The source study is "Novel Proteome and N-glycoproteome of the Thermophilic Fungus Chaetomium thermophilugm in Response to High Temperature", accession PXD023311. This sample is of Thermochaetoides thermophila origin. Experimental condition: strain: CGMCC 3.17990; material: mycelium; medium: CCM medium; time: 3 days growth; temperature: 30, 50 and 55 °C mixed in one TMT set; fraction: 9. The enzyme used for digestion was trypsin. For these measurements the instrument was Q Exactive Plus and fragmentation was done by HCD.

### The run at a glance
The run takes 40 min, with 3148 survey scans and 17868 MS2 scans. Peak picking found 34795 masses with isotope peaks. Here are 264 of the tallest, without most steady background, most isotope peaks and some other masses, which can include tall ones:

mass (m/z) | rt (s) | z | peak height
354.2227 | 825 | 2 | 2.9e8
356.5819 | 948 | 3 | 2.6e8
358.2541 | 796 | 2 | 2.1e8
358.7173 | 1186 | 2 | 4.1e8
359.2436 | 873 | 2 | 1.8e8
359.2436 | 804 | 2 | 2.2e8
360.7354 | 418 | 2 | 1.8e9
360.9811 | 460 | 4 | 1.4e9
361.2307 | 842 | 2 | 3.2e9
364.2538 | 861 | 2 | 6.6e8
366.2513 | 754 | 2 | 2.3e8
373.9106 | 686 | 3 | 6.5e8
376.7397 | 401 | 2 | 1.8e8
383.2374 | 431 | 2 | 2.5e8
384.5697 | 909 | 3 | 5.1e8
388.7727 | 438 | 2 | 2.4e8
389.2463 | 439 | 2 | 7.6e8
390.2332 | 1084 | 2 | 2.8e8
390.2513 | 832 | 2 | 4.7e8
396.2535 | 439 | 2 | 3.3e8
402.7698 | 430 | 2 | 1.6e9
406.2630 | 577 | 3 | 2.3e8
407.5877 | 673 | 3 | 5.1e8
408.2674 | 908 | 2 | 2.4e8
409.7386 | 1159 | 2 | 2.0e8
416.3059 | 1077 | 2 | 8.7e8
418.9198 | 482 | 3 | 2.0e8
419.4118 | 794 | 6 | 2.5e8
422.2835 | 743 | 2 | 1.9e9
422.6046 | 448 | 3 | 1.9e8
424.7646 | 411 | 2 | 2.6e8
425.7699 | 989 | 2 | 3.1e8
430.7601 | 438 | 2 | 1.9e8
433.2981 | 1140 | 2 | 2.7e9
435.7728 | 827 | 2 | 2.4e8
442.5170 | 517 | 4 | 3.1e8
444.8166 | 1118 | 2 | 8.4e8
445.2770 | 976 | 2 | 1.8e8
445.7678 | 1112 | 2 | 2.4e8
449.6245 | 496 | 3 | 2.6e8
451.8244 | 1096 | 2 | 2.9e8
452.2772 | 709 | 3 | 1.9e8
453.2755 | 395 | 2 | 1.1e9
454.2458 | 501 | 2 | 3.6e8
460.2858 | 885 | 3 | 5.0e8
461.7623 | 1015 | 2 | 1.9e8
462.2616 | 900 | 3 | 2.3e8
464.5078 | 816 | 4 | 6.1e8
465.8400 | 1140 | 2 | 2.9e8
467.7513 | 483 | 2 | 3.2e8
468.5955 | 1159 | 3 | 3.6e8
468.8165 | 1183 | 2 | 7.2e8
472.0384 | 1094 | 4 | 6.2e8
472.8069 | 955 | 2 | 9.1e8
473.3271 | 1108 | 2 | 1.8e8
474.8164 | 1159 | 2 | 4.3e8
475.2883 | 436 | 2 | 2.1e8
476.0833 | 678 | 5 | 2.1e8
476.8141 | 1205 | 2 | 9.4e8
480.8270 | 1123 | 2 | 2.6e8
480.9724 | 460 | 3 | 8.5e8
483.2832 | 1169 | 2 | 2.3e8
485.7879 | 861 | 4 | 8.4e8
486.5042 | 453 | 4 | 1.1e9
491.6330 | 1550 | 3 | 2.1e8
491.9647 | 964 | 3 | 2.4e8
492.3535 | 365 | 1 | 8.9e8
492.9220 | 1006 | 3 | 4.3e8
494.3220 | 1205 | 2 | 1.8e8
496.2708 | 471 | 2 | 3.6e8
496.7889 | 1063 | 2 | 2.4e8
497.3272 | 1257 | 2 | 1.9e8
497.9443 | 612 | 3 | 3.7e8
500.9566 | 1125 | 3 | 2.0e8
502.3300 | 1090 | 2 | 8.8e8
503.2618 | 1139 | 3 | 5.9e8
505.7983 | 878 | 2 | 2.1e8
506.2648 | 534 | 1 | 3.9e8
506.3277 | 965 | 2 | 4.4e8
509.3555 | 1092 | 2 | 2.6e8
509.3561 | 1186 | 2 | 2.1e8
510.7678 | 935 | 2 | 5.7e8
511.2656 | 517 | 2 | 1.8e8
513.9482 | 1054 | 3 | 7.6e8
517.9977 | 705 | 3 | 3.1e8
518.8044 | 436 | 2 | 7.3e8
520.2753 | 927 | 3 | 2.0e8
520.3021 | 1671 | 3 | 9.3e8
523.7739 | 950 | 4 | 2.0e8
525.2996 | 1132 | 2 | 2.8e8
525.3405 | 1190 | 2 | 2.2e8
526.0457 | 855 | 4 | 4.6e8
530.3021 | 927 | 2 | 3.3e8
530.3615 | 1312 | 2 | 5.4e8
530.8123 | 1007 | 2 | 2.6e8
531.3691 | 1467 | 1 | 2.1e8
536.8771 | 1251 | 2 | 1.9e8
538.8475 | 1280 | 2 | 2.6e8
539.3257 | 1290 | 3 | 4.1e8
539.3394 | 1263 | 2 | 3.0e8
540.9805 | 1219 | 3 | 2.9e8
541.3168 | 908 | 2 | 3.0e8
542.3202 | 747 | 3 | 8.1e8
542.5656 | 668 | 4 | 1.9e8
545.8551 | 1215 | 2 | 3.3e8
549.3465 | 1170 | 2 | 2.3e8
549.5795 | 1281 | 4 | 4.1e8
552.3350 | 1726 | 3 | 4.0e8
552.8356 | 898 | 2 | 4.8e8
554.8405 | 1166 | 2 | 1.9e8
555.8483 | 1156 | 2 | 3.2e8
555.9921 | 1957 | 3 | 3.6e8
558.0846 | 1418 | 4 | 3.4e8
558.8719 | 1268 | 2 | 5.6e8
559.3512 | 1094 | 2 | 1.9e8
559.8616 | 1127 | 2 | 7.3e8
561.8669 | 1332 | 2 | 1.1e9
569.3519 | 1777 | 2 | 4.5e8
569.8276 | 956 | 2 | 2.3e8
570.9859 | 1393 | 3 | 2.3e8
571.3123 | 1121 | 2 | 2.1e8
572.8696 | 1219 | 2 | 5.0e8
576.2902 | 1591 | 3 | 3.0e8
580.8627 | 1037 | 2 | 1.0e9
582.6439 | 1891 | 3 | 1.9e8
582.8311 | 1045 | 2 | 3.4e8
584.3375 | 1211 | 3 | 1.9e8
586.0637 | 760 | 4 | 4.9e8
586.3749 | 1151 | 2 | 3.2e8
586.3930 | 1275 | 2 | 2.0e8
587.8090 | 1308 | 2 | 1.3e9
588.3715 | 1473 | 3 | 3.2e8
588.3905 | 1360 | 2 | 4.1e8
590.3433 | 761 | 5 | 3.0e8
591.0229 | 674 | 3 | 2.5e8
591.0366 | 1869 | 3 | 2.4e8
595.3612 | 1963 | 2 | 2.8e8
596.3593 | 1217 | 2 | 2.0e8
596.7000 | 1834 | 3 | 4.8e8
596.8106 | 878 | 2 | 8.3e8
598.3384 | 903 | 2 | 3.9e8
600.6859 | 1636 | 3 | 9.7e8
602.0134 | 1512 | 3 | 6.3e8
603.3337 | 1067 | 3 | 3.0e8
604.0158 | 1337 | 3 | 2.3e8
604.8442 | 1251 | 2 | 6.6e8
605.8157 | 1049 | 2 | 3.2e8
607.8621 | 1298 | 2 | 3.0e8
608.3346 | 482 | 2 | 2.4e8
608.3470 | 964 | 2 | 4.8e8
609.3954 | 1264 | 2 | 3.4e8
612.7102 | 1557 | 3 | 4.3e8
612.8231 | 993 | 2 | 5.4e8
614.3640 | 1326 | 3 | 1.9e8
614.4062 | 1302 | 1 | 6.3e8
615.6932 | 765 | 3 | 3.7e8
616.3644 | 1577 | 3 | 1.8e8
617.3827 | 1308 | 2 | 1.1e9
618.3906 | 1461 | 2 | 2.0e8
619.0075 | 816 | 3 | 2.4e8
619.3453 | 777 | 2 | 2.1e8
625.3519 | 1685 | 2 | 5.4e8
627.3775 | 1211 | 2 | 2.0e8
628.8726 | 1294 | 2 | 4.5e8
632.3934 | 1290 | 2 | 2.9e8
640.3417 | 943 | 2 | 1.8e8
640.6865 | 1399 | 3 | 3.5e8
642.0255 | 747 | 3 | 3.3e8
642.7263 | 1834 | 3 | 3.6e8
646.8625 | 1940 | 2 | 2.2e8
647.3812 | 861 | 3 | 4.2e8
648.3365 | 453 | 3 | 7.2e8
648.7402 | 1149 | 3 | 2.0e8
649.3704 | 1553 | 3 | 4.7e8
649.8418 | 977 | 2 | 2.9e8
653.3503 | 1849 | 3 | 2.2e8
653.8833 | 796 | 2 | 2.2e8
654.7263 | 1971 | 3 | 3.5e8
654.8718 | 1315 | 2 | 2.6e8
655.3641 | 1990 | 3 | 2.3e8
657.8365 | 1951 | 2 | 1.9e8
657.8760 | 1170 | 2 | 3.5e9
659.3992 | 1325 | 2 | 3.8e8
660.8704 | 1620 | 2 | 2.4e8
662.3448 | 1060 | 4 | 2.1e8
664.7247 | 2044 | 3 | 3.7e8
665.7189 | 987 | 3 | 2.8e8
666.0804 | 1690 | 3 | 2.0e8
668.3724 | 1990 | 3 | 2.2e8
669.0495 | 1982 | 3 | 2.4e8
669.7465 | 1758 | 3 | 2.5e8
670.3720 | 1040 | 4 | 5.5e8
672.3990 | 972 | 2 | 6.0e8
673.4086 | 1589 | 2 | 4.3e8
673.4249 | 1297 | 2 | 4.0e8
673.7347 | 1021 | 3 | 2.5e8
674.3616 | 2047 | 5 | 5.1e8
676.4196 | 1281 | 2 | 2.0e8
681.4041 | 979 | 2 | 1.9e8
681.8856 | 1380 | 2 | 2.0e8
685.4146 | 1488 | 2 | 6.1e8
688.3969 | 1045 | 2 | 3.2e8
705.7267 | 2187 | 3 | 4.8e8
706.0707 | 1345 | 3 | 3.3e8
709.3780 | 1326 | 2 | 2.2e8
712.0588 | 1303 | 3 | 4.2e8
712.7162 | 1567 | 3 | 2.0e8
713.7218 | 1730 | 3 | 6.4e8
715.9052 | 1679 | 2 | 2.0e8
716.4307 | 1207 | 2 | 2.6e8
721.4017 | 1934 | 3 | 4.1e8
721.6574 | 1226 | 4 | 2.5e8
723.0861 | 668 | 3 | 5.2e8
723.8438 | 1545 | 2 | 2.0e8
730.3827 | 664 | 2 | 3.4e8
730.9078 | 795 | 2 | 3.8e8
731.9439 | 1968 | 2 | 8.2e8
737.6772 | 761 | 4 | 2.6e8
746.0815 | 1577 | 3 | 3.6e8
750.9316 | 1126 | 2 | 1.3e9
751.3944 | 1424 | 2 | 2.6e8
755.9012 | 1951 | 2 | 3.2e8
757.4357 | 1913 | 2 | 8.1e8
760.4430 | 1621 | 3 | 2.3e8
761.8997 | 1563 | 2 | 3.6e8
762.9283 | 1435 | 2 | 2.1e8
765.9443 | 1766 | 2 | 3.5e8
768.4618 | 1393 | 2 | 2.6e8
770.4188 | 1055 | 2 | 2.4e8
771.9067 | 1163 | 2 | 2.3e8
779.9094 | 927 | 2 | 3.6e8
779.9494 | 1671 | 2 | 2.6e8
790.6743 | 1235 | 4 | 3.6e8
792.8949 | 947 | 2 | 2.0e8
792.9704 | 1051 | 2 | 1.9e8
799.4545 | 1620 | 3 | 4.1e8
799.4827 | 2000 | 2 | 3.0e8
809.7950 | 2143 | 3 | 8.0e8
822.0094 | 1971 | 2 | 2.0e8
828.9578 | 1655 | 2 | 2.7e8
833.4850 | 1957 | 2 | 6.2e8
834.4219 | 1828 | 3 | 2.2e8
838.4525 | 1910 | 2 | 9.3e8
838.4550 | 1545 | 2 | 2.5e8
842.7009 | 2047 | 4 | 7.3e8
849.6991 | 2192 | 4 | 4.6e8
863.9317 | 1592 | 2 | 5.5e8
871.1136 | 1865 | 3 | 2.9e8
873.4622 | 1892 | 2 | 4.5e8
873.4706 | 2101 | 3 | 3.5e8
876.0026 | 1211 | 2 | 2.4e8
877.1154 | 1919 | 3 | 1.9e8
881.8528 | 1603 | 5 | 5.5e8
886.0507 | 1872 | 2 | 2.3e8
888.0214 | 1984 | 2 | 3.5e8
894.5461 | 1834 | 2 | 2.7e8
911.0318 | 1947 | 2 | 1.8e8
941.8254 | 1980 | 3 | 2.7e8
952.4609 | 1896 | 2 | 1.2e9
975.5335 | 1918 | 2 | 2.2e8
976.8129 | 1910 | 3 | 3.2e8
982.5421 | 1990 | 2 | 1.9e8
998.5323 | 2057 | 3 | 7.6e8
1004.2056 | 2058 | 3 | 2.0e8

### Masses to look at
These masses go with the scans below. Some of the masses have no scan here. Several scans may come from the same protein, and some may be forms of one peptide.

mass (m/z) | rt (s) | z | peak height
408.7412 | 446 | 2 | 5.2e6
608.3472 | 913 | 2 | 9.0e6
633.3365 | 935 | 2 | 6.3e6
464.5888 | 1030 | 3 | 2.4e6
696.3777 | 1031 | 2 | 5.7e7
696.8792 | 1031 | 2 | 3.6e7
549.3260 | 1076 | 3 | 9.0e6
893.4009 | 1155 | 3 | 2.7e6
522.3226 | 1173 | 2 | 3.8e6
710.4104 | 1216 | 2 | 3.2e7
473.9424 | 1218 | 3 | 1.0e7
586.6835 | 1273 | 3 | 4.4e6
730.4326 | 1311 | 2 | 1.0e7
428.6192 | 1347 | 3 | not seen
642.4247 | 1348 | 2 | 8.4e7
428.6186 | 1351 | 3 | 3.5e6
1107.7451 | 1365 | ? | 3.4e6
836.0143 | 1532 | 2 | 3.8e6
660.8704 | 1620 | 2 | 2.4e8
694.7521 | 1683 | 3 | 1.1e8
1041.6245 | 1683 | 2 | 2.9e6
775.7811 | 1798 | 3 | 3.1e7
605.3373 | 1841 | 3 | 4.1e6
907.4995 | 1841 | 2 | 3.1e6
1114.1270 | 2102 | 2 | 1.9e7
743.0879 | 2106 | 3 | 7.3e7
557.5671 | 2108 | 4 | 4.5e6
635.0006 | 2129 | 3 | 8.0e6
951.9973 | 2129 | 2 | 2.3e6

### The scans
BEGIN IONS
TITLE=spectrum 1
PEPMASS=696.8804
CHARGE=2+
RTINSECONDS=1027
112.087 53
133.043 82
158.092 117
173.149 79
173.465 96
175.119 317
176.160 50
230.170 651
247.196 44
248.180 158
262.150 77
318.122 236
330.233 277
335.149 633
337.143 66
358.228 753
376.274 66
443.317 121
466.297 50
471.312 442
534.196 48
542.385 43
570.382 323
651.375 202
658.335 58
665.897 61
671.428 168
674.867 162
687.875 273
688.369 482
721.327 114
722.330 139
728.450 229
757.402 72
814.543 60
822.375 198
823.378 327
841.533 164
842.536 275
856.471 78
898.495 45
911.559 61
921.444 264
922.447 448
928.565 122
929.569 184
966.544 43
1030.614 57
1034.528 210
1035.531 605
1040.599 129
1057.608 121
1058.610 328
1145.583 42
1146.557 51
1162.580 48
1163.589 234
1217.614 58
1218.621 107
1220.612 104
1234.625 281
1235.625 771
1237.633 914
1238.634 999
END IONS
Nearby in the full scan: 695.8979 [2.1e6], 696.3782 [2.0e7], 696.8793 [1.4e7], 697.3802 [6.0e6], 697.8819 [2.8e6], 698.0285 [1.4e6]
Explained peaks:
y1	175.119
y2	335.149
y6	721.327
y7	822.375
y8	921.444
y9	1034.528
b1	358.228
b2	471.312
b3	570.382
b4	671.428
b5	728.450
b6	841.533
b7	928.565
b8	1057.608
y1-NH3	158.092
y2-NH3	318.122
y4-NH3	534.196
a1	330.233
a2	443.317
a3	542.385
immonium R-NH3	112.087
immonium C(cam)	133.043
cleaved tag	230.170
y6 isotope	722.330
y7 isotope	823.378
b6 isotope	842.536
y8 isotope	922.447
b7 isotope	929.569
y9 isotope	1035.531
b8 isotope	1058.610
Likeliest peptide: [+229.1629]-QIVTGLSEC[+57.0215]R as its M+1 isotope 99%
Protein: 3-ketoacyl-CoA thiolase-like protein (CTHT_0064710, G0SG18, Chaetomium thermophilum)

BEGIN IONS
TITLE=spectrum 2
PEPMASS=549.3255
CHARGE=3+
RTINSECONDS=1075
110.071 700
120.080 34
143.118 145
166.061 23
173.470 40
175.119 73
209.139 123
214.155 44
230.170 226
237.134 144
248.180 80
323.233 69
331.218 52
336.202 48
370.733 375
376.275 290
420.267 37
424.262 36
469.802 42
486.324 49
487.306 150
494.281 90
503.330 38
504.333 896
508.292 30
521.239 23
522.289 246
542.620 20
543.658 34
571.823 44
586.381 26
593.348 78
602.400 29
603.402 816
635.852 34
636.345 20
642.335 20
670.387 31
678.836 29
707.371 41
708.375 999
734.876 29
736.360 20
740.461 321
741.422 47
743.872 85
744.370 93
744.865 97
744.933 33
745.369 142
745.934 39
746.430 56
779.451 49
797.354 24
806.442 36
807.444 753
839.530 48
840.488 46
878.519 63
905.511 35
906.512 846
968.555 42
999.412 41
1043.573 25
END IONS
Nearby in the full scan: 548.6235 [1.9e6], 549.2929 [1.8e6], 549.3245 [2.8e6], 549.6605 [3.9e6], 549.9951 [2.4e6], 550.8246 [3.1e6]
Explained peaks:
y1	376.275
y2	504.333
y3	603.402
y4	740.461
y4^2+	370.733
y5	839.530
y5^2+	420.267
y6^2+	469.802
b1	331.218
b2	494.281
b3	593.348
b4	708.375
b5	807.444
b6	906.512
b7	1043.573
b7^2+	522.289
b8^2+	571.823
b9^2+	635.852
y2-H2O	486.324
y2-NH3	487.306
y3-NH3	586.381
a5	779.451
a6	878.519
internal-VH-CO	209.139
internal-VH	237.134
internal-VVH	336.202
immonium H	110.071
cleaved tag	230.170
Likeliest peptide: [+229.1629]-TYVDVVHVQK[+229.1629] 99%
Protein: DNA replication licensing factor MCM4 (CTHT_0057150, G0SCG6, Chaetomium thermophilum)

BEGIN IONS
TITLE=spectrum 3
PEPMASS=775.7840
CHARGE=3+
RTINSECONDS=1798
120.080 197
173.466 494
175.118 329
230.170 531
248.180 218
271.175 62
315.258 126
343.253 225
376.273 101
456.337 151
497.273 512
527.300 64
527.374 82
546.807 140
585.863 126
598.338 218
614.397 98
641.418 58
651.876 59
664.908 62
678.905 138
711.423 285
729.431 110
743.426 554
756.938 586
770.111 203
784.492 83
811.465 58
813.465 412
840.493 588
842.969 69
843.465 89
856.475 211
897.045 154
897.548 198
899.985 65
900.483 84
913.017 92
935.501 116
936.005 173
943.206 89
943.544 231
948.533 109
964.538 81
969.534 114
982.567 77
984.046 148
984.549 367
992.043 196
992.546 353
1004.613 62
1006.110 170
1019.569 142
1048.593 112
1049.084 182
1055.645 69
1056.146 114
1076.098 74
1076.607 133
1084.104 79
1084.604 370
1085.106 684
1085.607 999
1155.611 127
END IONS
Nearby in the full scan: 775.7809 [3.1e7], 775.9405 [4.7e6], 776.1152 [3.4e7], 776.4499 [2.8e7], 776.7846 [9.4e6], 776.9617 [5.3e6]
Explained peaks:
y1	175.118
y6	614.397
y8	840.493
y9	969.534
y10	1155.611
y11^2+	756.938
y13^2+	842.969
y14^2+	899.985
y15^2+	935.501
y16^2+	992.043
b1	343.253
b2	456.337
b3	527.374
b4	641.418
b6	813.465
b7^2+	585.863
b8^2+	678.905
b9^2+	743.426
b11^2+	856.475
b12^2+	913.017
b13^2+	948.533
b14^2+	984.046
b15^2+	1019.569
y2-NH3	271.175
a1	315.258
prec-NH3^3+	770.111
cleaved tag	230.170
y13^2+ isotope	843.465
y14^2+ isotope	900.483
y15^2+ isotope	936.005
y16^2+ isotope	992.546
Likeliest peptide: [+229.1629]-LLANGDK[+229.1629]WEPELAAAIR 99%
Protein: Oxidoreductase-like protein (CTHT_0050220, G0SBG8, Chaetomium thermophilum)

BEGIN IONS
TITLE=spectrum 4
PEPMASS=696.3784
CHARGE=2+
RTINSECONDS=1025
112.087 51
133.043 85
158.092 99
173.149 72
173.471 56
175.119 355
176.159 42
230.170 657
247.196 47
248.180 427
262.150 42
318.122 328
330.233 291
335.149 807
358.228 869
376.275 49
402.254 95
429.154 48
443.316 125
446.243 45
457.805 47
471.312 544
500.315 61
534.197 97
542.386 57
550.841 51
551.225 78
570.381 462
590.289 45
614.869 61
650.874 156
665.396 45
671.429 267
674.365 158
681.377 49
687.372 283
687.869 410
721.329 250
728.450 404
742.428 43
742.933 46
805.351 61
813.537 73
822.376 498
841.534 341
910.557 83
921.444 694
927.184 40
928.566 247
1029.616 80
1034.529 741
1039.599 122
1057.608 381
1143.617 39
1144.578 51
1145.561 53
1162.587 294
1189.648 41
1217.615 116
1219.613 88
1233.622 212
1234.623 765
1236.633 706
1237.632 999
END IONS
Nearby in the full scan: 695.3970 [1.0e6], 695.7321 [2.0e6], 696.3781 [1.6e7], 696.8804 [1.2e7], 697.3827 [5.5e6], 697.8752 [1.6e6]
Explained peaks:
y1	175.119
y2	335.149
y4	551.225
y6	721.329
y7	822.376
y8	921.444
y9	1034.529
b1	358.228
b2	471.312
b3	570.381
b4	671.429
b5	728.450
b6	841.534
b7	928.566
b8	1057.608
y1-NH3	158.092
y2-NH3	318.122
y4-NH3	534.197
y7-NH3	805.351
b7-H2O	910.557
b8-H2O	1039.599
a1	330.233
a2	443.316
a3	542.386
a6	813.537
a8	1029.616
prec-H2O^2+	687.372
prec-NH3^2+	687.869
immonium R-NH3	112.087
immonium C(cam)	133.043
cleaved tag	230.170
Likeliest peptide: [+229.1629]-QIVTGLSEC[+57.0215]R 99%
Protein: 3-ketoacyl-CoA thiolase-like protein (CTHT_0064710, G0SG18, Chaetomium thermophilum)

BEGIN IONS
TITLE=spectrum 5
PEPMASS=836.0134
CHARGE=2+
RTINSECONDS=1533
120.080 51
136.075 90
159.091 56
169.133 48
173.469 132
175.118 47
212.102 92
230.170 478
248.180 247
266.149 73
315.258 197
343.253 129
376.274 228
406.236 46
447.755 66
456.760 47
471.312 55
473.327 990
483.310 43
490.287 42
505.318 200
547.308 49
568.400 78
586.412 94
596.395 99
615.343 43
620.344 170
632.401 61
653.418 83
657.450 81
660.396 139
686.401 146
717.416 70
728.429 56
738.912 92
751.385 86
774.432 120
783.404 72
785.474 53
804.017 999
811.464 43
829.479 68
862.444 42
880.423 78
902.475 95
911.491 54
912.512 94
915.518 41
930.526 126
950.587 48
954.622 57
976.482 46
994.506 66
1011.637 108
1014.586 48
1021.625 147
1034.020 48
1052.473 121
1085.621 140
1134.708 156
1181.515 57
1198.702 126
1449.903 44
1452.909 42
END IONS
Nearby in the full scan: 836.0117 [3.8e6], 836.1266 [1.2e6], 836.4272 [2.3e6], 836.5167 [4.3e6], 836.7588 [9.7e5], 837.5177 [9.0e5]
Explained peaks:
y1	376.274
y2	473.327
y3	586.412
y4	657.450
y7	954.622
y8	1011.637
b1	343.253
b2	490.287
b3	547.308
b4	660.396
b5	717.416
b7	915.518
b8	1014.586
b9	1085.621
b10	1198.702
y3-H2O	568.400
b3-CH4SO	483.310
b4-CH4SO	596.395
b5-CH4SO	653.418
b8-CH4SO	950.587
b9-CH4SO	1021.625
b10-CH4SO	1134.708
a1	315.258
a4	632.401
prec-CH4SO^2+	804.017
cleaved tag	230.170
Likeliest peptide: [+229.1629]-IM[+15.9949]GIGPTVAIPK[+229.1629] 99%
Protein: 3-ketoacyl-CoA thiolase-like protein (CTHT_0064710, G0SG18, Chaetomium thermophilum)

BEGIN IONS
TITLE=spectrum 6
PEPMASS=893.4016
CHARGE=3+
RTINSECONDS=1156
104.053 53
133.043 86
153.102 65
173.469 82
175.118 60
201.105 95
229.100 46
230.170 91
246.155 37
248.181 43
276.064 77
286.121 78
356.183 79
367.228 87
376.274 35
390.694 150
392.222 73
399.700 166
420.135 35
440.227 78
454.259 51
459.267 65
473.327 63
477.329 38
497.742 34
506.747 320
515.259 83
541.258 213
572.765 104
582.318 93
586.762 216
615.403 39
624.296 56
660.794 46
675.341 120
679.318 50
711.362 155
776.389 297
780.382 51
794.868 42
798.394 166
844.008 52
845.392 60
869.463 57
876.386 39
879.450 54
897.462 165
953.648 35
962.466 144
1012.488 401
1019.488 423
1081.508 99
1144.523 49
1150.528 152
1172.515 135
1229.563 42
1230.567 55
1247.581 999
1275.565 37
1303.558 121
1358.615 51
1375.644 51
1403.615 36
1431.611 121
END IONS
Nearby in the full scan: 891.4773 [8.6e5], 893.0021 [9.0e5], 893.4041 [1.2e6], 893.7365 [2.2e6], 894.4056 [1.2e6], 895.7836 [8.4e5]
Explained peaks:
y1	175.118
y2	246.155
y4	459.267
y6	675.341
y7	776.389
y8	962.466
y9	1019.488
y10	1150.528
y11	1247.581
y11^2+	624.296
y12	1375.644
b1	367.228
b2	454.259
b3	582.318
b4	711.362
b4^2+	356.183
b5	798.394
b5^2+	399.700
b6	897.462
b7	1012.488
b7^2+	506.747
b8	1172.515
b8^2+	586.762
b9	1303.558
b10	1431.611
y11-H2O	1229.563
y12-NH3	1358.615
y12-H2O^2+	679.318
b5-H2O	780.382
b5-H2O^2+	390.694
b6-H2O	879.450
b6-H2O^2+	440.227
b7-H2O^2+	497.742
a6	869.463
a8	1144.523
a9	1275.565
a10	1403.615
internal-PM-CO	201.105
internal-PM	229.100
internal-DC[+57.0215]	276.064
internal-PMG	286.121
internal-C[+57.0215]MQ	420.135
immonium M	104.053
immonium C(cam)	133.043
cleaved tag	230.170
y11-H2O isotope	1230.567
Likeliest peptide: [+229.1629]-HSQESVDC[+57.0215]MQPMGWTSENVAR 99%
Protein: 3-ketoacyl-CoA thiolase-like protein (CTHT_0064710, G0SG18, Chaetomium thermophilum)

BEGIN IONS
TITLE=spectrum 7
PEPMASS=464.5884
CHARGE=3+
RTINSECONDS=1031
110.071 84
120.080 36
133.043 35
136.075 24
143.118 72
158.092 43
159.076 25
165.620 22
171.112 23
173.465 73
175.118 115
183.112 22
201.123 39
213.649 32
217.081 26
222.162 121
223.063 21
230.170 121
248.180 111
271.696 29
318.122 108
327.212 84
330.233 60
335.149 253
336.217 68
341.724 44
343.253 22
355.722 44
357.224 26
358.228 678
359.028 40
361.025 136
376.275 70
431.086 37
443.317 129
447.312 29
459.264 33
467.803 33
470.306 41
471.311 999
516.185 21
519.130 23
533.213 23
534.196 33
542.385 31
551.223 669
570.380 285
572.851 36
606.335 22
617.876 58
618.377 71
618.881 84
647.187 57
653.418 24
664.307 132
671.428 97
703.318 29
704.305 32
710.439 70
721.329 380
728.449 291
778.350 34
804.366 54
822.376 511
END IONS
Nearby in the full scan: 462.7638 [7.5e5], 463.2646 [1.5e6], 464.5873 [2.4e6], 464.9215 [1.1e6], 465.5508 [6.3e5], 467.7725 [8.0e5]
The same neutral mass as scan 4, in a different charge state and at about the same time. Shared peaks include that scan's b3, b4, b5, y1, y2, y4, y6 and y7.
Explained peaks:
y1	175.118
y2	335.149
y4	551.223
y5	664.307
y6	721.329
y7	822.376
b1	358.228
b2	471.311
b3	570.380
b4	671.428
b5	728.449
y1-NH3	158.092
y2-NH3	318.122
y4-H2O	533.213
y4-NH3	534.196
y6-H2O	703.318
y6-NH3	704.305
y7-H2O	804.366
b4-H2O	653.418
b5-H2O	710.439
a1	330.233
a2	443.317
a3	542.385
internal-GL-CO	143.118
internal-TG	159.076
internal-GL	171.112
internal-VT-H2O	183.112
internal-VT	201.123
internal-SE	217.081
immonium C(cam)	133.043
cleaved tag	230.170
Likeliest peptide: [+229.1629]-QIVTGLSEC[+57.0215]R 99%
Protein: 3-ketoacyl-CoA thiolase-like protein (CTHT_0064710, G0SG18, Chaetomium thermophilum)

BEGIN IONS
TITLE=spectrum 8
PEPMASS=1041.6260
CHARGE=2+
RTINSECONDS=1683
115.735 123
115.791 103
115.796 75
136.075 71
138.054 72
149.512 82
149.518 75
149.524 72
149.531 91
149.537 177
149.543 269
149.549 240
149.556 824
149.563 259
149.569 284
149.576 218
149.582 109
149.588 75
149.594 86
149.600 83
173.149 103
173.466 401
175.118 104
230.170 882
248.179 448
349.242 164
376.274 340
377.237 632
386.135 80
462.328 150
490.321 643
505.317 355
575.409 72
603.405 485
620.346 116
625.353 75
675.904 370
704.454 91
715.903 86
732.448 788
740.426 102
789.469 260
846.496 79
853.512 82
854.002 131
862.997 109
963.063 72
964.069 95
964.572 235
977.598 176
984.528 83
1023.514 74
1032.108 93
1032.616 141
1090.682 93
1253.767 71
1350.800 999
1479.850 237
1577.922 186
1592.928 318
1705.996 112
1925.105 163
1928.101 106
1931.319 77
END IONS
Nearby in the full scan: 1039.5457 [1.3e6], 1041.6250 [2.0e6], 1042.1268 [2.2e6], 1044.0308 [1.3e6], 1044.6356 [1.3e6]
Explained peaks:
y1	376.274
y2	505.317
y3	620.346
y4	977.598
y5	1090.682
y7	1350.800
y7^2+	675.904
y8	1479.850
y8^2+	740.426
y9	1592.928
y10	1705.996
y10^2+	853.512
b1	377.237
b2	490.321
b3	603.405
b4	732.448
b9	1577.922
b9^2+	789.469
a1	349.242
a2	462.328
a3	575.409
a4	704.454
prec-H2O^2+	1032.616
internal-PYLK[+229.1629]D	846.496
immonium Y	136.075
cleaved tag	230.170
Likeliest peptide: [+229.1629]-FIIEPYLK[+229.1629]DEK[+229.1629] 99%
Protein: Xaa-Pro aminopeptidase (CTHT_0021370, G0S3I4, Chaetomium thermophilum)

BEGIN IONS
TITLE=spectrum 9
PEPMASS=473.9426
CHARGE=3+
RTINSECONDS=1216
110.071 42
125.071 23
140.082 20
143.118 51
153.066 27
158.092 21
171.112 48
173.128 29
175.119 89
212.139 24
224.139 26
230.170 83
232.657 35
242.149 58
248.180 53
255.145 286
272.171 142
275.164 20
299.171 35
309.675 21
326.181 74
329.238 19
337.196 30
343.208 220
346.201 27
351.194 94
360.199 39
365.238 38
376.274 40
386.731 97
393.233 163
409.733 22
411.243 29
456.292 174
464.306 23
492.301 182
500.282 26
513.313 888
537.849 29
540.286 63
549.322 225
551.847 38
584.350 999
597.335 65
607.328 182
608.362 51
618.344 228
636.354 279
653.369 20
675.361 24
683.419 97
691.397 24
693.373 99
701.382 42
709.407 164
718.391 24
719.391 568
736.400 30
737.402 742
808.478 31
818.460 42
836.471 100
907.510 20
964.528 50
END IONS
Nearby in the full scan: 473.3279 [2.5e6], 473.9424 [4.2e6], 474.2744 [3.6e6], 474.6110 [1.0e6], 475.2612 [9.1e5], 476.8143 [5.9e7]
Explained peaks:
y1	175.119
y2	272.171
y3	343.208
y4	456.292
y5	513.313
y6	584.350
y7	683.419
b1	393.233
b2	492.301
b3	549.322
b4	636.354
b5	737.402
b6	836.471
b7	907.510
b8	964.528
y1-NH3	158.092
y2-NH3	255.145
y3-NH3	326.181
b4-H2O	618.344
b5-H2O	719.391
b6-H2O	818.460
a1	365.238
a2	464.306
a4	608.362
a5	709.407
a6	808.478
internal-VA-CO	143.118
internal-VA	171.112
internal-AGL	242.149
cleaved tag	230.170
Likeliest peptide: [+229.1629]-YVGSTVAGLAPR 99%
Protein: 3-ketoacyl-CoA thiolase-like protein (CTHT_0064710, G0SG18, Chaetomium thermophilum)

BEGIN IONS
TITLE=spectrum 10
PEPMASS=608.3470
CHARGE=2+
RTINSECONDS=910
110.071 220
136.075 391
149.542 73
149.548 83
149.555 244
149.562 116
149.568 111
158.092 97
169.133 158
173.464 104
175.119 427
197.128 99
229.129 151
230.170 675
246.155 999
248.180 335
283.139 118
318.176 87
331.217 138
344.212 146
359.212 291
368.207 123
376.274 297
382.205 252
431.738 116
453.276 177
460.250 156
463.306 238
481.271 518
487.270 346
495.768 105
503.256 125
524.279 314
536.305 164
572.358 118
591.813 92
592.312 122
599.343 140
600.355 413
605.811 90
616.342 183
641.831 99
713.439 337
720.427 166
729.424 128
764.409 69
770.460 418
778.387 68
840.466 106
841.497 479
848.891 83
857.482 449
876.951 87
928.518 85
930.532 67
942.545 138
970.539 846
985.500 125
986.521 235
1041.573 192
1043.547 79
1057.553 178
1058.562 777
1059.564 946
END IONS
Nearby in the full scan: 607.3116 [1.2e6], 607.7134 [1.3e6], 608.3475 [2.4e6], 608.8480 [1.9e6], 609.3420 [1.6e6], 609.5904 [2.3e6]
Explained peaks:
y1	175.119
y2	246.155
y5	503.256
y6	616.342
y7	729.424
y8	857.482
b1	359.212
b2	487.270
b3	600.355
b4	713.439
b5	770.460
b6	841.497
b7	970.539
b8	1041.573
y1-NH3	158.092
y2-NH3	229.129
a1	331.217
a3	572.358
a7	942.545
prec-H2O^2+	599.343
cleaved tag	230.170
Likeliest peptide: [+229.1629]-EQILGAEAR 99%
Protein: Mannosyl-oligosaccharide glucosidase (CTHT_0061620, G0SFD1, Chaetomium thermophilum)

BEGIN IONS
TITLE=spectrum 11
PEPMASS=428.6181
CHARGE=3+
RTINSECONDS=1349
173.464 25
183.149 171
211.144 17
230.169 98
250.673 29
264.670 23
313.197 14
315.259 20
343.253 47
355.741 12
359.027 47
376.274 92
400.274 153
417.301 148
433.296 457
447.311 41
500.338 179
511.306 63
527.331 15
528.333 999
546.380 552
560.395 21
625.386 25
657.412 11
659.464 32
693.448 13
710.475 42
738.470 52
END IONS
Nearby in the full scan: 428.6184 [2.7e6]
Explained peaks:
y1	376.274
y2	433.296
y3	546.380
y4	659.464
b1	343.253
b2	400.274
b3	528.333
b4	625.386
b5	738.470
b3-NH3	511.306
a1	315.259
a3	500.338
a5	710.475
internal-PI-CO	183.149
internal-PI	211.144
cleaved tag	230.169
Likeliest peptide: [+229.1629]-LGQPILGK[+229.1629] 99%
Protein: 3-ketoacyl-CoA thiolase-like protein (CTHT_0064710, G0SG18, Chaetomium thermophilum)

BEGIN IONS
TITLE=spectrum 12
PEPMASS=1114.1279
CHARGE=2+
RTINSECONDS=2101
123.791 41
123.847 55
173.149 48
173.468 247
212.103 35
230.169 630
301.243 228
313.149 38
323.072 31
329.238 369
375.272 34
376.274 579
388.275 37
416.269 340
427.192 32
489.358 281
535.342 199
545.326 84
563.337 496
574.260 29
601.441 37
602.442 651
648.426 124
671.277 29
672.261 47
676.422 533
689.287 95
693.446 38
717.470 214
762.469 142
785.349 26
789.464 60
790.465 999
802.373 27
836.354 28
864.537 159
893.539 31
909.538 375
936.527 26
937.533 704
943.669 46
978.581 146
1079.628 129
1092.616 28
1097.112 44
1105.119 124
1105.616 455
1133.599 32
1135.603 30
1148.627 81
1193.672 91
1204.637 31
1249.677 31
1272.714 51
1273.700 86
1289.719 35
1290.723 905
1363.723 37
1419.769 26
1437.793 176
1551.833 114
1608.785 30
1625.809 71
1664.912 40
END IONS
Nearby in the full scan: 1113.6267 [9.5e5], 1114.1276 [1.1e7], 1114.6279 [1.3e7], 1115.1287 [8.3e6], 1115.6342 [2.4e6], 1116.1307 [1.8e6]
Explained peaks:
y1	376.274
y2	489.358
y3	602.442
y4	717.470
y5	864.537
y6	978.581
y7	1079.628
y8	1193.672
y9	1290.723
y10	1437.793
y11	1551.833
y12	1664.912
b1	329.238
b2	416.269
b3	563.337
b4	676.422
b5	790.465
b6	937.533
b8	1148.627
b9	1249.677
b10	1363.723
b12	1625.809
y9-H2O	1272.714
y9-NH3	1273.700
y10-H2O	1419.769
b3-H2O	545.326
b12-NH3	1608.785
a1	301.243
a2	388.275
a3	535.342
a4	648.426
a5	762.469
a6	909.538
prec-H2O^2+	1105.119
prec-NH3^2+	1105.616
internal-PN	212.103
internal-PNT	313.149
internal-PNTN	427.192
internal-PNTNF	574.260
internal-PNTNFD	689.287
cleaved tag	230.169
Likeliest peptide: [+229.1629]-VSFLNFPNTNFDLLK[+229.1629] 99%
Protein: Xaa-Pro aminopeptidase (CTHT_0021370, G0S3I4, Chaetomium thermophilum)

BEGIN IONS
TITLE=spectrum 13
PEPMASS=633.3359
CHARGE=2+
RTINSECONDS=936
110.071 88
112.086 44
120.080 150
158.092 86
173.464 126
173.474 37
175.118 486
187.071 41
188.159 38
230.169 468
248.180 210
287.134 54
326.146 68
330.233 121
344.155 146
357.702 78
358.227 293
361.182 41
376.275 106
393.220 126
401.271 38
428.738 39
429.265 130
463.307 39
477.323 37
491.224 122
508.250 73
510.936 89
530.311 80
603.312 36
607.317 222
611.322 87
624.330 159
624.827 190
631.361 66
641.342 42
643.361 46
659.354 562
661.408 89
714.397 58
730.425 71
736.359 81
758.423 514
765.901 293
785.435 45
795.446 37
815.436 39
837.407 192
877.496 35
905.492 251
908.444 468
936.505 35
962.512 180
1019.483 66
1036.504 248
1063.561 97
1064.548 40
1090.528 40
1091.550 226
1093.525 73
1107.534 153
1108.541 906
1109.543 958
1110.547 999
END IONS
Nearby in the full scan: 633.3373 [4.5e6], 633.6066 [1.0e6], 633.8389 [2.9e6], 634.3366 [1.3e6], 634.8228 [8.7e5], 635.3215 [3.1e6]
Explained peaks:
y1	175.118
y3	361.182
y4	508.250
y5	607.317
y6	736.359
y7	837.407
y8	908.444
b1	358.227
b2	429.265
b3	530.311
b4	659.354
b5	758.423
b6	905.492
b7	962.512
b8	1091.550
y1-NH3	158.092
y2-NH3	287.134
y3-NH3	344.155
y4-NH3	491.224
b4-H2O	641.342
a1	330.233
a2	401.271
a4	631.361
a5	730.425
a6	877.496
a8	1063.561
prec-H2O^2+	624.330
prec-NH3^2+	624.827
internal-GE	187.071
immonium R-NH3	112.086
immonium F	120.080
cleaved tag	230.169
Likeliest peptide: [+229.1629]-QATEVFGER 99%
Protein: Mannosyl-oligosaccharide glucosidase (CTHT_0061620, G0SFD1, Chaetomium thermophilum)

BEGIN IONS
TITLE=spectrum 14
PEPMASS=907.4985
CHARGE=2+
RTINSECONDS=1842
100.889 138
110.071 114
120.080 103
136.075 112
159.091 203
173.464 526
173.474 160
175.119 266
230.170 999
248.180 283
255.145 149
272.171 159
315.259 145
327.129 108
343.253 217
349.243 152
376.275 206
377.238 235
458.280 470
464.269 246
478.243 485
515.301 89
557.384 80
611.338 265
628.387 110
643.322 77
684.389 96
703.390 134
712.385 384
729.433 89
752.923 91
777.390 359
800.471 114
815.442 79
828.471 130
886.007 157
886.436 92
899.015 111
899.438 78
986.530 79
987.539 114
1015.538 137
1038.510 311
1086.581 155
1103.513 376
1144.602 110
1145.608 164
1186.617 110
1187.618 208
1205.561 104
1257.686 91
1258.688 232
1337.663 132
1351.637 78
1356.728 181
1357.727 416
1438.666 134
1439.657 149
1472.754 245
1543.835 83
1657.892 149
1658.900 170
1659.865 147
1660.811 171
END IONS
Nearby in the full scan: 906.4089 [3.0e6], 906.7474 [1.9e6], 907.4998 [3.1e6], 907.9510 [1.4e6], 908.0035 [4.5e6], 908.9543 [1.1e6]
Explained peaks:
y1	175.119
y2	272.171
y7	828.471
y11	1186.617
y13	1356.728
b1	343.253
b2	458.280
b3	515.301
b4	628.387
b5	729.433
b6	800.471
b8	986.530
b10	1144.602
b11	1257.686
y2-NH3	255.145
a1	315.259
immonium W	159.091
cleaved tag	230.170
Likeliest peptide: [+229.1629]-IDGLTAGETGLWVPR 99%
Protein: DENN domain-containing protein (CTHT_0008730, G0S048, Chaetomium thermophilum)
Probable second peptide in the scan: [+229.1629]-FSFTPNDIADMTAR/2 at m/z 907.95, with b2 464.269, y4 478.243, b3 611.338, b4 712.385, y7 777.390, b7 1038.510, y10 1103.513, b10 1337.663, y12 1351.637, y13 1438.666

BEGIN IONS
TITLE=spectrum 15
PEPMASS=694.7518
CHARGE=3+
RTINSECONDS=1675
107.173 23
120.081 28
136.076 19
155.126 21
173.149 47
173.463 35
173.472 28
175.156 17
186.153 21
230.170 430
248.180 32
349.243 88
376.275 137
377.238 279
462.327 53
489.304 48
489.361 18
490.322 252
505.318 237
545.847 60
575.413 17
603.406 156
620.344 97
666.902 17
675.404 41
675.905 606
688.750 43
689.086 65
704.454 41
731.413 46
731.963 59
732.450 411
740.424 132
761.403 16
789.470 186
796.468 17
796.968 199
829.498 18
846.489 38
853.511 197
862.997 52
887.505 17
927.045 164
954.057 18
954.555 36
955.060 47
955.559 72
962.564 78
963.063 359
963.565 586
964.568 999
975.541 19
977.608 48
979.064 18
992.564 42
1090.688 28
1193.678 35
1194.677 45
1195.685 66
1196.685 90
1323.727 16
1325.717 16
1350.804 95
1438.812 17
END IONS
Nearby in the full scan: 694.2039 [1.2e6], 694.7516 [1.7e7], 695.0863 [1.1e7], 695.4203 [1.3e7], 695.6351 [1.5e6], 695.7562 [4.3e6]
Same neutral mass as scan 8, in a different charge state and at about the same time. Recurring here: that scan's y2, y3, y4, y5, y7, y7^2+, y8^2+ and y10^2+.
Explained peaks:
y1	376.275
y2	505.318
y3	620.344
y4	977.608
y4^2+	489.304
y5	1090.688
y5^2+	545.847
y7	1350.804
y7^2+	675.905
y8^2+	740.424
y9^2+	796.968
y10^2+	853.511
b1	377.238
b2	490.322
b3	603.406
b4	732.450
b5	829.498
b6	992.564
b8^2+	731.963
b9^2+	789.470
y7-H2O^2+	666.902
y8-H2O^2+	731.413
a1	349.243
a2	462.327
a3	575.413
a4	704.454
a6	964.568
prec-H2O^3+	688.750
internal-PYLK[+229.1629]D	846.489
immonium F	120.081
immonium Y	136.076
cleaved tag	230.170
prec-H2O^3+ isotope	689.086
Likeliest peptide: [+229.1629]-FIIEPYLK[+229.1629]DEK[+229.1629] 99%
Protein: Xaa-Pro aminopeptidase (CTHT_0021370, G0S3I4, Chaetomium thermophilum)

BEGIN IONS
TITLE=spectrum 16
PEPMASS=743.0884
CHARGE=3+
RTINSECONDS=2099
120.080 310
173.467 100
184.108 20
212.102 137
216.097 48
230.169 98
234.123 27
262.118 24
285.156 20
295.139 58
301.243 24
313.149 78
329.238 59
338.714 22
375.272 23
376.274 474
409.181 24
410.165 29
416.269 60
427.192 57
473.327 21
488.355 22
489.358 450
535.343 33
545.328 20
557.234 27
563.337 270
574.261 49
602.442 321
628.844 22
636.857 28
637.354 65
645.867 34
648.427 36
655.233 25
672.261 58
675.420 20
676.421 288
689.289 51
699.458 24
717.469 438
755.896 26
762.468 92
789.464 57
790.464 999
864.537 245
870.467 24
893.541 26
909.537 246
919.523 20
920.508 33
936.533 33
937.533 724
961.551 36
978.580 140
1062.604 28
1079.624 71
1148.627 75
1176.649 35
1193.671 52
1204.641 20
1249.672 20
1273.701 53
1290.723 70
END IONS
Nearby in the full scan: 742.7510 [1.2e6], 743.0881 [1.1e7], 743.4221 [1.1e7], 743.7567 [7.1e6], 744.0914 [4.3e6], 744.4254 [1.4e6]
The same neutral mass as scan 12, in a different charge state and at about the same time. Shared peaks include scan 12's y2, y3, y4, y5, y6, y7, y8 and y9.
Explained peaks:
y1	376.274
y2	489.358
y3	602.442
y4	717.469
y5	864.537
y6	978.580
y7	1079.624
y8	1193.671
y9	1290.723
y9^2+	645.867
b1	329.238
b2	416.269
b3	563.337
b4	676.421
b5	790.464
b6	937.533
b8	1148.627
b9	1249.672
y4-H2O	699.458
y6-NH3	961.551
y7-NH3	1062.604
y8-NH3	1176.649
y9-NH3	1273.701
y9-H2O^2+	636.857
y9-NH3^2+	637.354
b3-H2O	545.328
b6-H2O	919.523
b6-NH3	920.508
a1	301.243
a3	535.343
a4	648.427
a5	762.468
a6	909.537
internal-PN-CO	184.108
internal-PN	212.102
internal-NT	216.097
internal-NF-CO	234.123
internal-NF	262.118
internal-PNT-H2O	295.139
internal-PNT	313.149
internal-PNTN	427.192
internal-PNTNF	574.261
internal-PNTNFD	689.289
immonium F	120.080
cleaved tag	230.169
Likeliest peptide: [+229.1629]-VSFLNFPNTNFDLLK[+229.1629] 99%
Protein: Xaa-Pro aminopeptidase (CTHT_0021370, G0S3I4, Chaetomium thermophilum)

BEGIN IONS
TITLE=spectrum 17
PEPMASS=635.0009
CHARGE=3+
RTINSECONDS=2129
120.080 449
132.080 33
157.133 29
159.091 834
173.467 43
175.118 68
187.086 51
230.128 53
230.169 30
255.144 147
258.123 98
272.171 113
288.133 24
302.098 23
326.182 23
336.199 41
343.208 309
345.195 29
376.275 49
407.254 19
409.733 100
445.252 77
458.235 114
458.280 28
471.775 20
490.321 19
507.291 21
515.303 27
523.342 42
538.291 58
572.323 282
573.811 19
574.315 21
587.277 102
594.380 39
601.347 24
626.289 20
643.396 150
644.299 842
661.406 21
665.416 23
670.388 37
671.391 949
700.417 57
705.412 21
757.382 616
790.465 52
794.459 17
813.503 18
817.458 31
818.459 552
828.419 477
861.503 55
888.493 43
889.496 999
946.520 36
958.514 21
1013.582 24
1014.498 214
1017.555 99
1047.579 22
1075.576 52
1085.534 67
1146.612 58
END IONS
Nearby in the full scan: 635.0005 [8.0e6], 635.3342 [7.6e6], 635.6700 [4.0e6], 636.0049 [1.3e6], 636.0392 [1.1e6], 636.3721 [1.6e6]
Explained peaks:
y1	175.118
y2	272.171
y3	343.208
y4	458.235
y5	587.277
y6	644.299
y7	757.382
y8	828.419
y9	1014.498
y10	1085.534
b1	345.195
b2	458.280
b3	515.303
b4	572.323
b5	671.391
b6	818.459
b7	889.496
b8	1075.576
b9	1146.612
y2-NH3	255.144
y3-NH3	326.182
y6-H2O	626.289
a5	643.396
a6	790.465
a7	861.503
a8	1047.579
internal-AW-CO	230.128
internal-AW	258.123
internal-GED	302.098
immonium F	120.080
immonium W	159.091
cleaved tag	230.169
Likeliest peptide: [+229.1629]-DLGGVFAWALGEDAPR 99%
Protein: chitinase (CTHT_0048020, G0SAW4, Chaetomium thermophilum)

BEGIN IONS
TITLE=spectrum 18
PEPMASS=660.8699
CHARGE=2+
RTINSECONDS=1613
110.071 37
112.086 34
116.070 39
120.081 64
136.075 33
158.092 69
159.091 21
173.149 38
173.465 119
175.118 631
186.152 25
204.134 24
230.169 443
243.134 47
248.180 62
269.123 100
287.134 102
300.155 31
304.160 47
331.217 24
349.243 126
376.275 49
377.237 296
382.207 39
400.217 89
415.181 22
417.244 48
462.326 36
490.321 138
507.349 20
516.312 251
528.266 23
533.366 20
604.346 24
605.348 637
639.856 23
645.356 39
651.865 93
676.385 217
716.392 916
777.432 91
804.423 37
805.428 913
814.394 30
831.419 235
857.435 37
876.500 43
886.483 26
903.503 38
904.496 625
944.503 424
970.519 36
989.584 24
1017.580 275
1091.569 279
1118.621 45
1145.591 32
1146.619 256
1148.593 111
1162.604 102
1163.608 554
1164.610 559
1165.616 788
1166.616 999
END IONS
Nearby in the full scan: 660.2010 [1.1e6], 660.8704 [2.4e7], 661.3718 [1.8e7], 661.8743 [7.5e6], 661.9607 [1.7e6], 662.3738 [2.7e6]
Explained peaks:
y1	175.118
y2	304.160
y3	417.244
y4	516.312
y5	645.356
y6	716.392
y7	831.419
y8	944.503
b1	377.237
b2	490.321
b3	605.348
b4	676.385
b5	805.428
b6	904.496
b7	1017.580
b8	1146.619
y1-NH3	158.092
y2-NH3	287.134
y3-NH3	400.217
y7-NH3	814.394
b6-H2O	886.483
a1	349.243
a2	462.326
a5	777.432
a6	876.500
a7	989.584
a8	1118.621
prec-H2O^2+	651.865
internal-LE	243.134
internal-IDA	300.155
internal-DAEV	415.181
immonium R-NH3	112.086
immonium F	120.081
cleaved tag	230.169
Likeliest peptide: [+229.1629]-FIDAEVLER 99%
Protein: Xaa-Pro aminopeptidase (CTHT_0021370, G0S3I4, Chaetomium thermophilum)

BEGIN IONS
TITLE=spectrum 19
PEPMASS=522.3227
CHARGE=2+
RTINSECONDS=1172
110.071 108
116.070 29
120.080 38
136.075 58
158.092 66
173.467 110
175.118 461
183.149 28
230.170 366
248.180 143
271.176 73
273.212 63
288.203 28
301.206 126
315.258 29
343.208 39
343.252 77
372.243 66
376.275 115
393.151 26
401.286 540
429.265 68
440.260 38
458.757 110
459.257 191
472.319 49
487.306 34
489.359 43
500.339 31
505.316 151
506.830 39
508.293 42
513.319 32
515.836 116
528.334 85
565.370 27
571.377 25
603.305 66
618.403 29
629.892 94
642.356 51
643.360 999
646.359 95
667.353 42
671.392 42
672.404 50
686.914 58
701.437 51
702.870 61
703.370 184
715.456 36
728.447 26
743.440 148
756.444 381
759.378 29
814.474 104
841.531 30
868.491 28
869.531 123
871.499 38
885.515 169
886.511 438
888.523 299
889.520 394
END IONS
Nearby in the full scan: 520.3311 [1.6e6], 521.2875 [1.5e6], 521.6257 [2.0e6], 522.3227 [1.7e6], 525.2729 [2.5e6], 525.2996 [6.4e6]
Explained peaks:
y1	175.118
y2	288.203
y3	401.286
y6	672.404
y7	743.440
b1	301.206
b2	372.243
b3	429.265
b4	528.334
b5	643.360
b6	756.444
b7	869.531
y1-NH3	158.092
y2-NH3	271.176
a1	273.212
a4	500.339
a6	728.447
a7	841.531
prec-H2O^2+	513.319
cleaved tag	230.170
Likeliest peptide: [+229.1629]-AAGVDLLR 99%
Protein: Oxidoreductase-like protein (CTHT_0050220, G0SBG8, Chaetomium thermophilum)

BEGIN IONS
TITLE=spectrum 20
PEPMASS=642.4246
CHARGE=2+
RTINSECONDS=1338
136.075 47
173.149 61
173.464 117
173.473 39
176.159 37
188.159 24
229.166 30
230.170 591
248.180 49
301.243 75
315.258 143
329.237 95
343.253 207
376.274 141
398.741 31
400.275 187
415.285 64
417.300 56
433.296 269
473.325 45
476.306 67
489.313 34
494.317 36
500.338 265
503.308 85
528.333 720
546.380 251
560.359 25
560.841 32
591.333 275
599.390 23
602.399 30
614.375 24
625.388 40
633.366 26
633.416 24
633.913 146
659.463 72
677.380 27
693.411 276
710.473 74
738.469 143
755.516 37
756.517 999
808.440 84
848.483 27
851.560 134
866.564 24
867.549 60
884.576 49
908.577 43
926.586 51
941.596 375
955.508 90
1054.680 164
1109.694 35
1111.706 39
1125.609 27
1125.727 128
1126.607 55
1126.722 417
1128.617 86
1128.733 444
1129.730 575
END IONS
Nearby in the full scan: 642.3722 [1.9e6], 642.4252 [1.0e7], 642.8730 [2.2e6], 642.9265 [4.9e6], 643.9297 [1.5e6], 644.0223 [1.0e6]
The same neutral mass as scan 11, in a different charge state and at about the same time. Recurring here: scan 11's b2, b3, b4, b5, y1, y2, y3 and y4.
Explained peaks:
y1	376.274
y2	433.296
y3	546.380
y4	659.463
y5	756.517
y6	884.576
y7	941.596
b1	343.253
b2	400.275
b3	528.333
b4	625.388
b5	738.469
b6	851.560
b7	908.577
y2-H2O	415.285
y6-NH3	867.549
a1	315.258
a3	500.338
a5	710.473
prec-H2O^2+	633.416
prec-NH3^2+	633.913
cleaved tag	230.170
Likeliest peptide: [+229.1629]-LGQPILGK[+229.1629] 99%
Protein: 3-ketoacyl-CoA thiolase-like protein (CTHT_0064710, G0SG18, Chaetomium thermophilum)

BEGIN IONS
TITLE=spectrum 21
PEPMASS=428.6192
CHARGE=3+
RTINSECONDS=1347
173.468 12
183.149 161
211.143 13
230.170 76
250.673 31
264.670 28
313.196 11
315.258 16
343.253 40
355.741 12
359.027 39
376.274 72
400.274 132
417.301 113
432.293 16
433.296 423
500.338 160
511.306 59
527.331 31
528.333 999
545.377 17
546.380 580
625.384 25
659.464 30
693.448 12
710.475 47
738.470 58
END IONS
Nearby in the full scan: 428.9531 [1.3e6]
The same neutral mass as scan 20, at another charge and at about the same time. Recurring here: that scan's b2, b3, b4, b5, y1, y2, y3 and y4.
Explained peaks:
y1	376.274
y2	433.296
y3	546.380
y4	659.464
b1	343.253
b2	400.274
b3	528.333
b4	625.384
b5	738.470
b3-NH3	511.306
a1	315.258
a3	500.338
a5	710.475
internal-PI-CO	183.149
internal-PI	211.143
cleaved tag	230.170
Likeliest peptide: [+229.1629]-LGQPILGK[+229.1629] 99%
Protein: 3-ketoacyl-CoA thiolase-like protein (CTHT_0064710, G0SG18, Chaetomium thermophilum)

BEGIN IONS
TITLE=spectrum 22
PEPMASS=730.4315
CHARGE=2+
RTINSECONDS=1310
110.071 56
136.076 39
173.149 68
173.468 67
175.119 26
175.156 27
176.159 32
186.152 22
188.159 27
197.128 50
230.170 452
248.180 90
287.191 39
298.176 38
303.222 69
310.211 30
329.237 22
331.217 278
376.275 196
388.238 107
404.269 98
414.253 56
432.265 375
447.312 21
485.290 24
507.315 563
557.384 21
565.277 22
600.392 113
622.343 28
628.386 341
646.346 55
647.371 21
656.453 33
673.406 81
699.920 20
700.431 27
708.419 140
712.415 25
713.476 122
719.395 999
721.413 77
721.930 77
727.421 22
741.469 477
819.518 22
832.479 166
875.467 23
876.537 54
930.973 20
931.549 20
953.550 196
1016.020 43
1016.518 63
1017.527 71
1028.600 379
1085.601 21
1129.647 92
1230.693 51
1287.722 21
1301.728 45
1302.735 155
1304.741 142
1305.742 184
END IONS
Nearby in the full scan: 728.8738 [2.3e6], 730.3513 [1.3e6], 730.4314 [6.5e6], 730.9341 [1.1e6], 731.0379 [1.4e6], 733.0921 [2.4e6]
Explained peaks:
y1	376.275
y2	507.315
y3	622.343
y4	719.395
y5	832.479
y6	931.549
y7	1028.600
y8	1129.647
b1	331.217
b2	432.265
b4	628.386
b5	741.469
b7	953.550
b2-H2O	414.253
a1	303.222
a2	404.269
a4	600.392
a5	713.476
internal-PV	197.128
internal-TPV	298.176
internal-PVI	310.211
cleaved tag	230.170
Likeliest peptide: [+229.1629]-TTPVIPDMK[+229.1629] 99%
Protein: DNA replication licensing factor MCM4 (CTHT_0057150, G0SCG6, Chaetomium thermophilum)

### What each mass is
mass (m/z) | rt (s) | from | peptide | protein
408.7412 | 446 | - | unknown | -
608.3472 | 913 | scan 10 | [+229.1629]-EQILGAEAR | Mannosyl-oligosaccharide glucosidase (G0SFD1)
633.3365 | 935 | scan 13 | [+229.1629]-QATEVFGER | Mannosyl-oligosaccharide glucosidase (G0SFD1)
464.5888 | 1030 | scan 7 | [+229.1629]-QIVTGLSEC[+57.0215]R | 3-ketoacyl-CoA thiolase-like protein (G0SG18)
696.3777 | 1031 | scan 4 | [+229.1629]-QIVTGLSEC[+57.0215]R | 3-ketoacyl-CoA thiolase-like protein (G0SG18)
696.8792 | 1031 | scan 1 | [+229.1629]-QIVTGLSEC[+57.0215]R as its M+1 isotope | 3-ketoacyl-CoA thiolase-like protein (G0SG18)
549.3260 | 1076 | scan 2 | [+229.1629]-TYVDVVHVQK[+229.1629] | DNA replication licensing factor MCM4 (G0SCG6)
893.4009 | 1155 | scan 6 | [+229.1629]-HSQESVDC[+57.0215]MQPMGWTSENVAR | 3-ketoacyl-CoA thiolase-like protein (G0SG18)
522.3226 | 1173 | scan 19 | [+229.1629]-AAGVDLLR | Oxidoreductase-like protein (G0SBG8)
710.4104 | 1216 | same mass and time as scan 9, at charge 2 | [+229.1629]-YVGSTVAGLAPR | 3-ketoacyl-CoA thiolase-like protein (G0SG18)
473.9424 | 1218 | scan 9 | [+229.1629]-YVGSTVAGLAPR | 3-ketoacyl-CoA thiolase-like protein (G0SG18)
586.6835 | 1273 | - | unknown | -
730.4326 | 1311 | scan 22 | [+229.1629]-TTPVIPDMK[+229.1629] | DNA replication licensing factor MCM4 (G0SCG6)
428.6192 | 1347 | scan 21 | [+229.1629]-LGQPILGK[+229.1629] | 3-ketoacyl-CoA thiolase-like protein (G0SG18)
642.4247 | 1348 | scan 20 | [+229.1629]-LGQPILGK[+229.1629] | 3-ketoacyl-CoA thiolase-like protein (G0SG18)
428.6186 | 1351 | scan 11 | [+229.1629]-LGQPILGK[+229.1629] | 3-ketoacyl-CoA thiolase-like protein (G0SG18)
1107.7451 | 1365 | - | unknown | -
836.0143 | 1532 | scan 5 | [+229.1629]-IM[+15.9949]GIGPTVAIPK[+229.1629] | 3-ketoacyl-CoA thiolase-like protein (G0SG18)
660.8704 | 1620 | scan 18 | [+229.1629]-FIDAEVLER | Xaa-Pro aminopeptidase (G0S3I4)
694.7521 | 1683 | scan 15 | [+229.1629]-FIIEPYLK[+229.1629]DEK[+229.1629] | Xaa-Pro aminopeptidase (G0S3I4)
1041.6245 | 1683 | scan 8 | [+229.1629]-FIIEPYLK[+229.1629]DEK[+229.1629] | Xaa-Pro aminopeptidase (G0S3I4)
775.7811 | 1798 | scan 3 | [+229.1629]-LLANGDK[+229.1629]WEPELAAAIR | Oxidoreductase-like protein (G0SBG8)
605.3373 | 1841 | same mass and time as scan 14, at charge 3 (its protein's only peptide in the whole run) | [+229.1629]-IDGLTAGETGLWVPR | DENN domain-containing protein (G0S048) (rests on one peptide)
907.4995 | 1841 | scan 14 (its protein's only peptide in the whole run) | [+229.1629]-IDGLTAGETGLWVPR | DENN domain-containing protein (G0S048) (rests on one peptide)
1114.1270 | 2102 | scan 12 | [+229.1629]-VSFLNFPNTNFDLLK[+229.1629] | Xaa-Pro aminopeptidase (G0S3I4)
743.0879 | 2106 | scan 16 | [+229.1629]-VSFLNFPNTNFDLLK[+229.1629] | Xaa-Pro aminopeptidase (G0S3I4)
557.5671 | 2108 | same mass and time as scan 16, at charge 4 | [+229.1629]-VSFLNFPNTNFDLLK[+229.1629] | Xaa-Pro aminopeptidase (G0S3I4)
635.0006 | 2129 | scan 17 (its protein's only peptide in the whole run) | [+229.1629]-DLGGVFAWALGEDAPR | chitinase (G0SAW4) (rests on one peptide)
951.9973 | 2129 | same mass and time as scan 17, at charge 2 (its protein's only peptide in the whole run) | [+229.1629]-DLGGVFAWALGEDAPR | chitinase (G0SAW4) (rests on one peptide)

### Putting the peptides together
- Scans 1, 4, 5, 6, 7, 9, 11, 20 and 21: 5 peptides of 3-ketoacyl-CoA thiolase-like protein (CTHT_0064710, G0SG18, Chaetomium thermophilum). These scans cover residues 162-182, 289-320 and 379-388 of its 415 residues.
- Scans 2 and 22: 2 peptides of DNA replication licensing factor MCM4 (CTHT_0057150, G0SCG6, Chaetomium thermophilum). These scans cover residues 408-416 and 532-541 of its 1017 residues.
- Scans 3 and 19: 2 peptides of Oxidoreductase-like protein (CTHT_0050220, G0SBG8, Chaetomium thermophilum). These scans cover residues 350-357 and 861-877 of its 883 residues.
- Scans 8, 12, 15, 16 and 18: 3 peptides of Xaa-Pro aminopeptidase (CTHT_0021370, G0S3I4, Chaetomium thermophilum). These scans cover residues 154-168, 404-414 and 418-426 of its 466 residues.
- Scans 10 and 13: 2 peptides of Mannosyl-oligosaccharide glucosidase (CTHT_0061620, G0SFD1, Chaetomium thermophilum). These scans cover residues 323-331 and 460-468 of its 831 residues.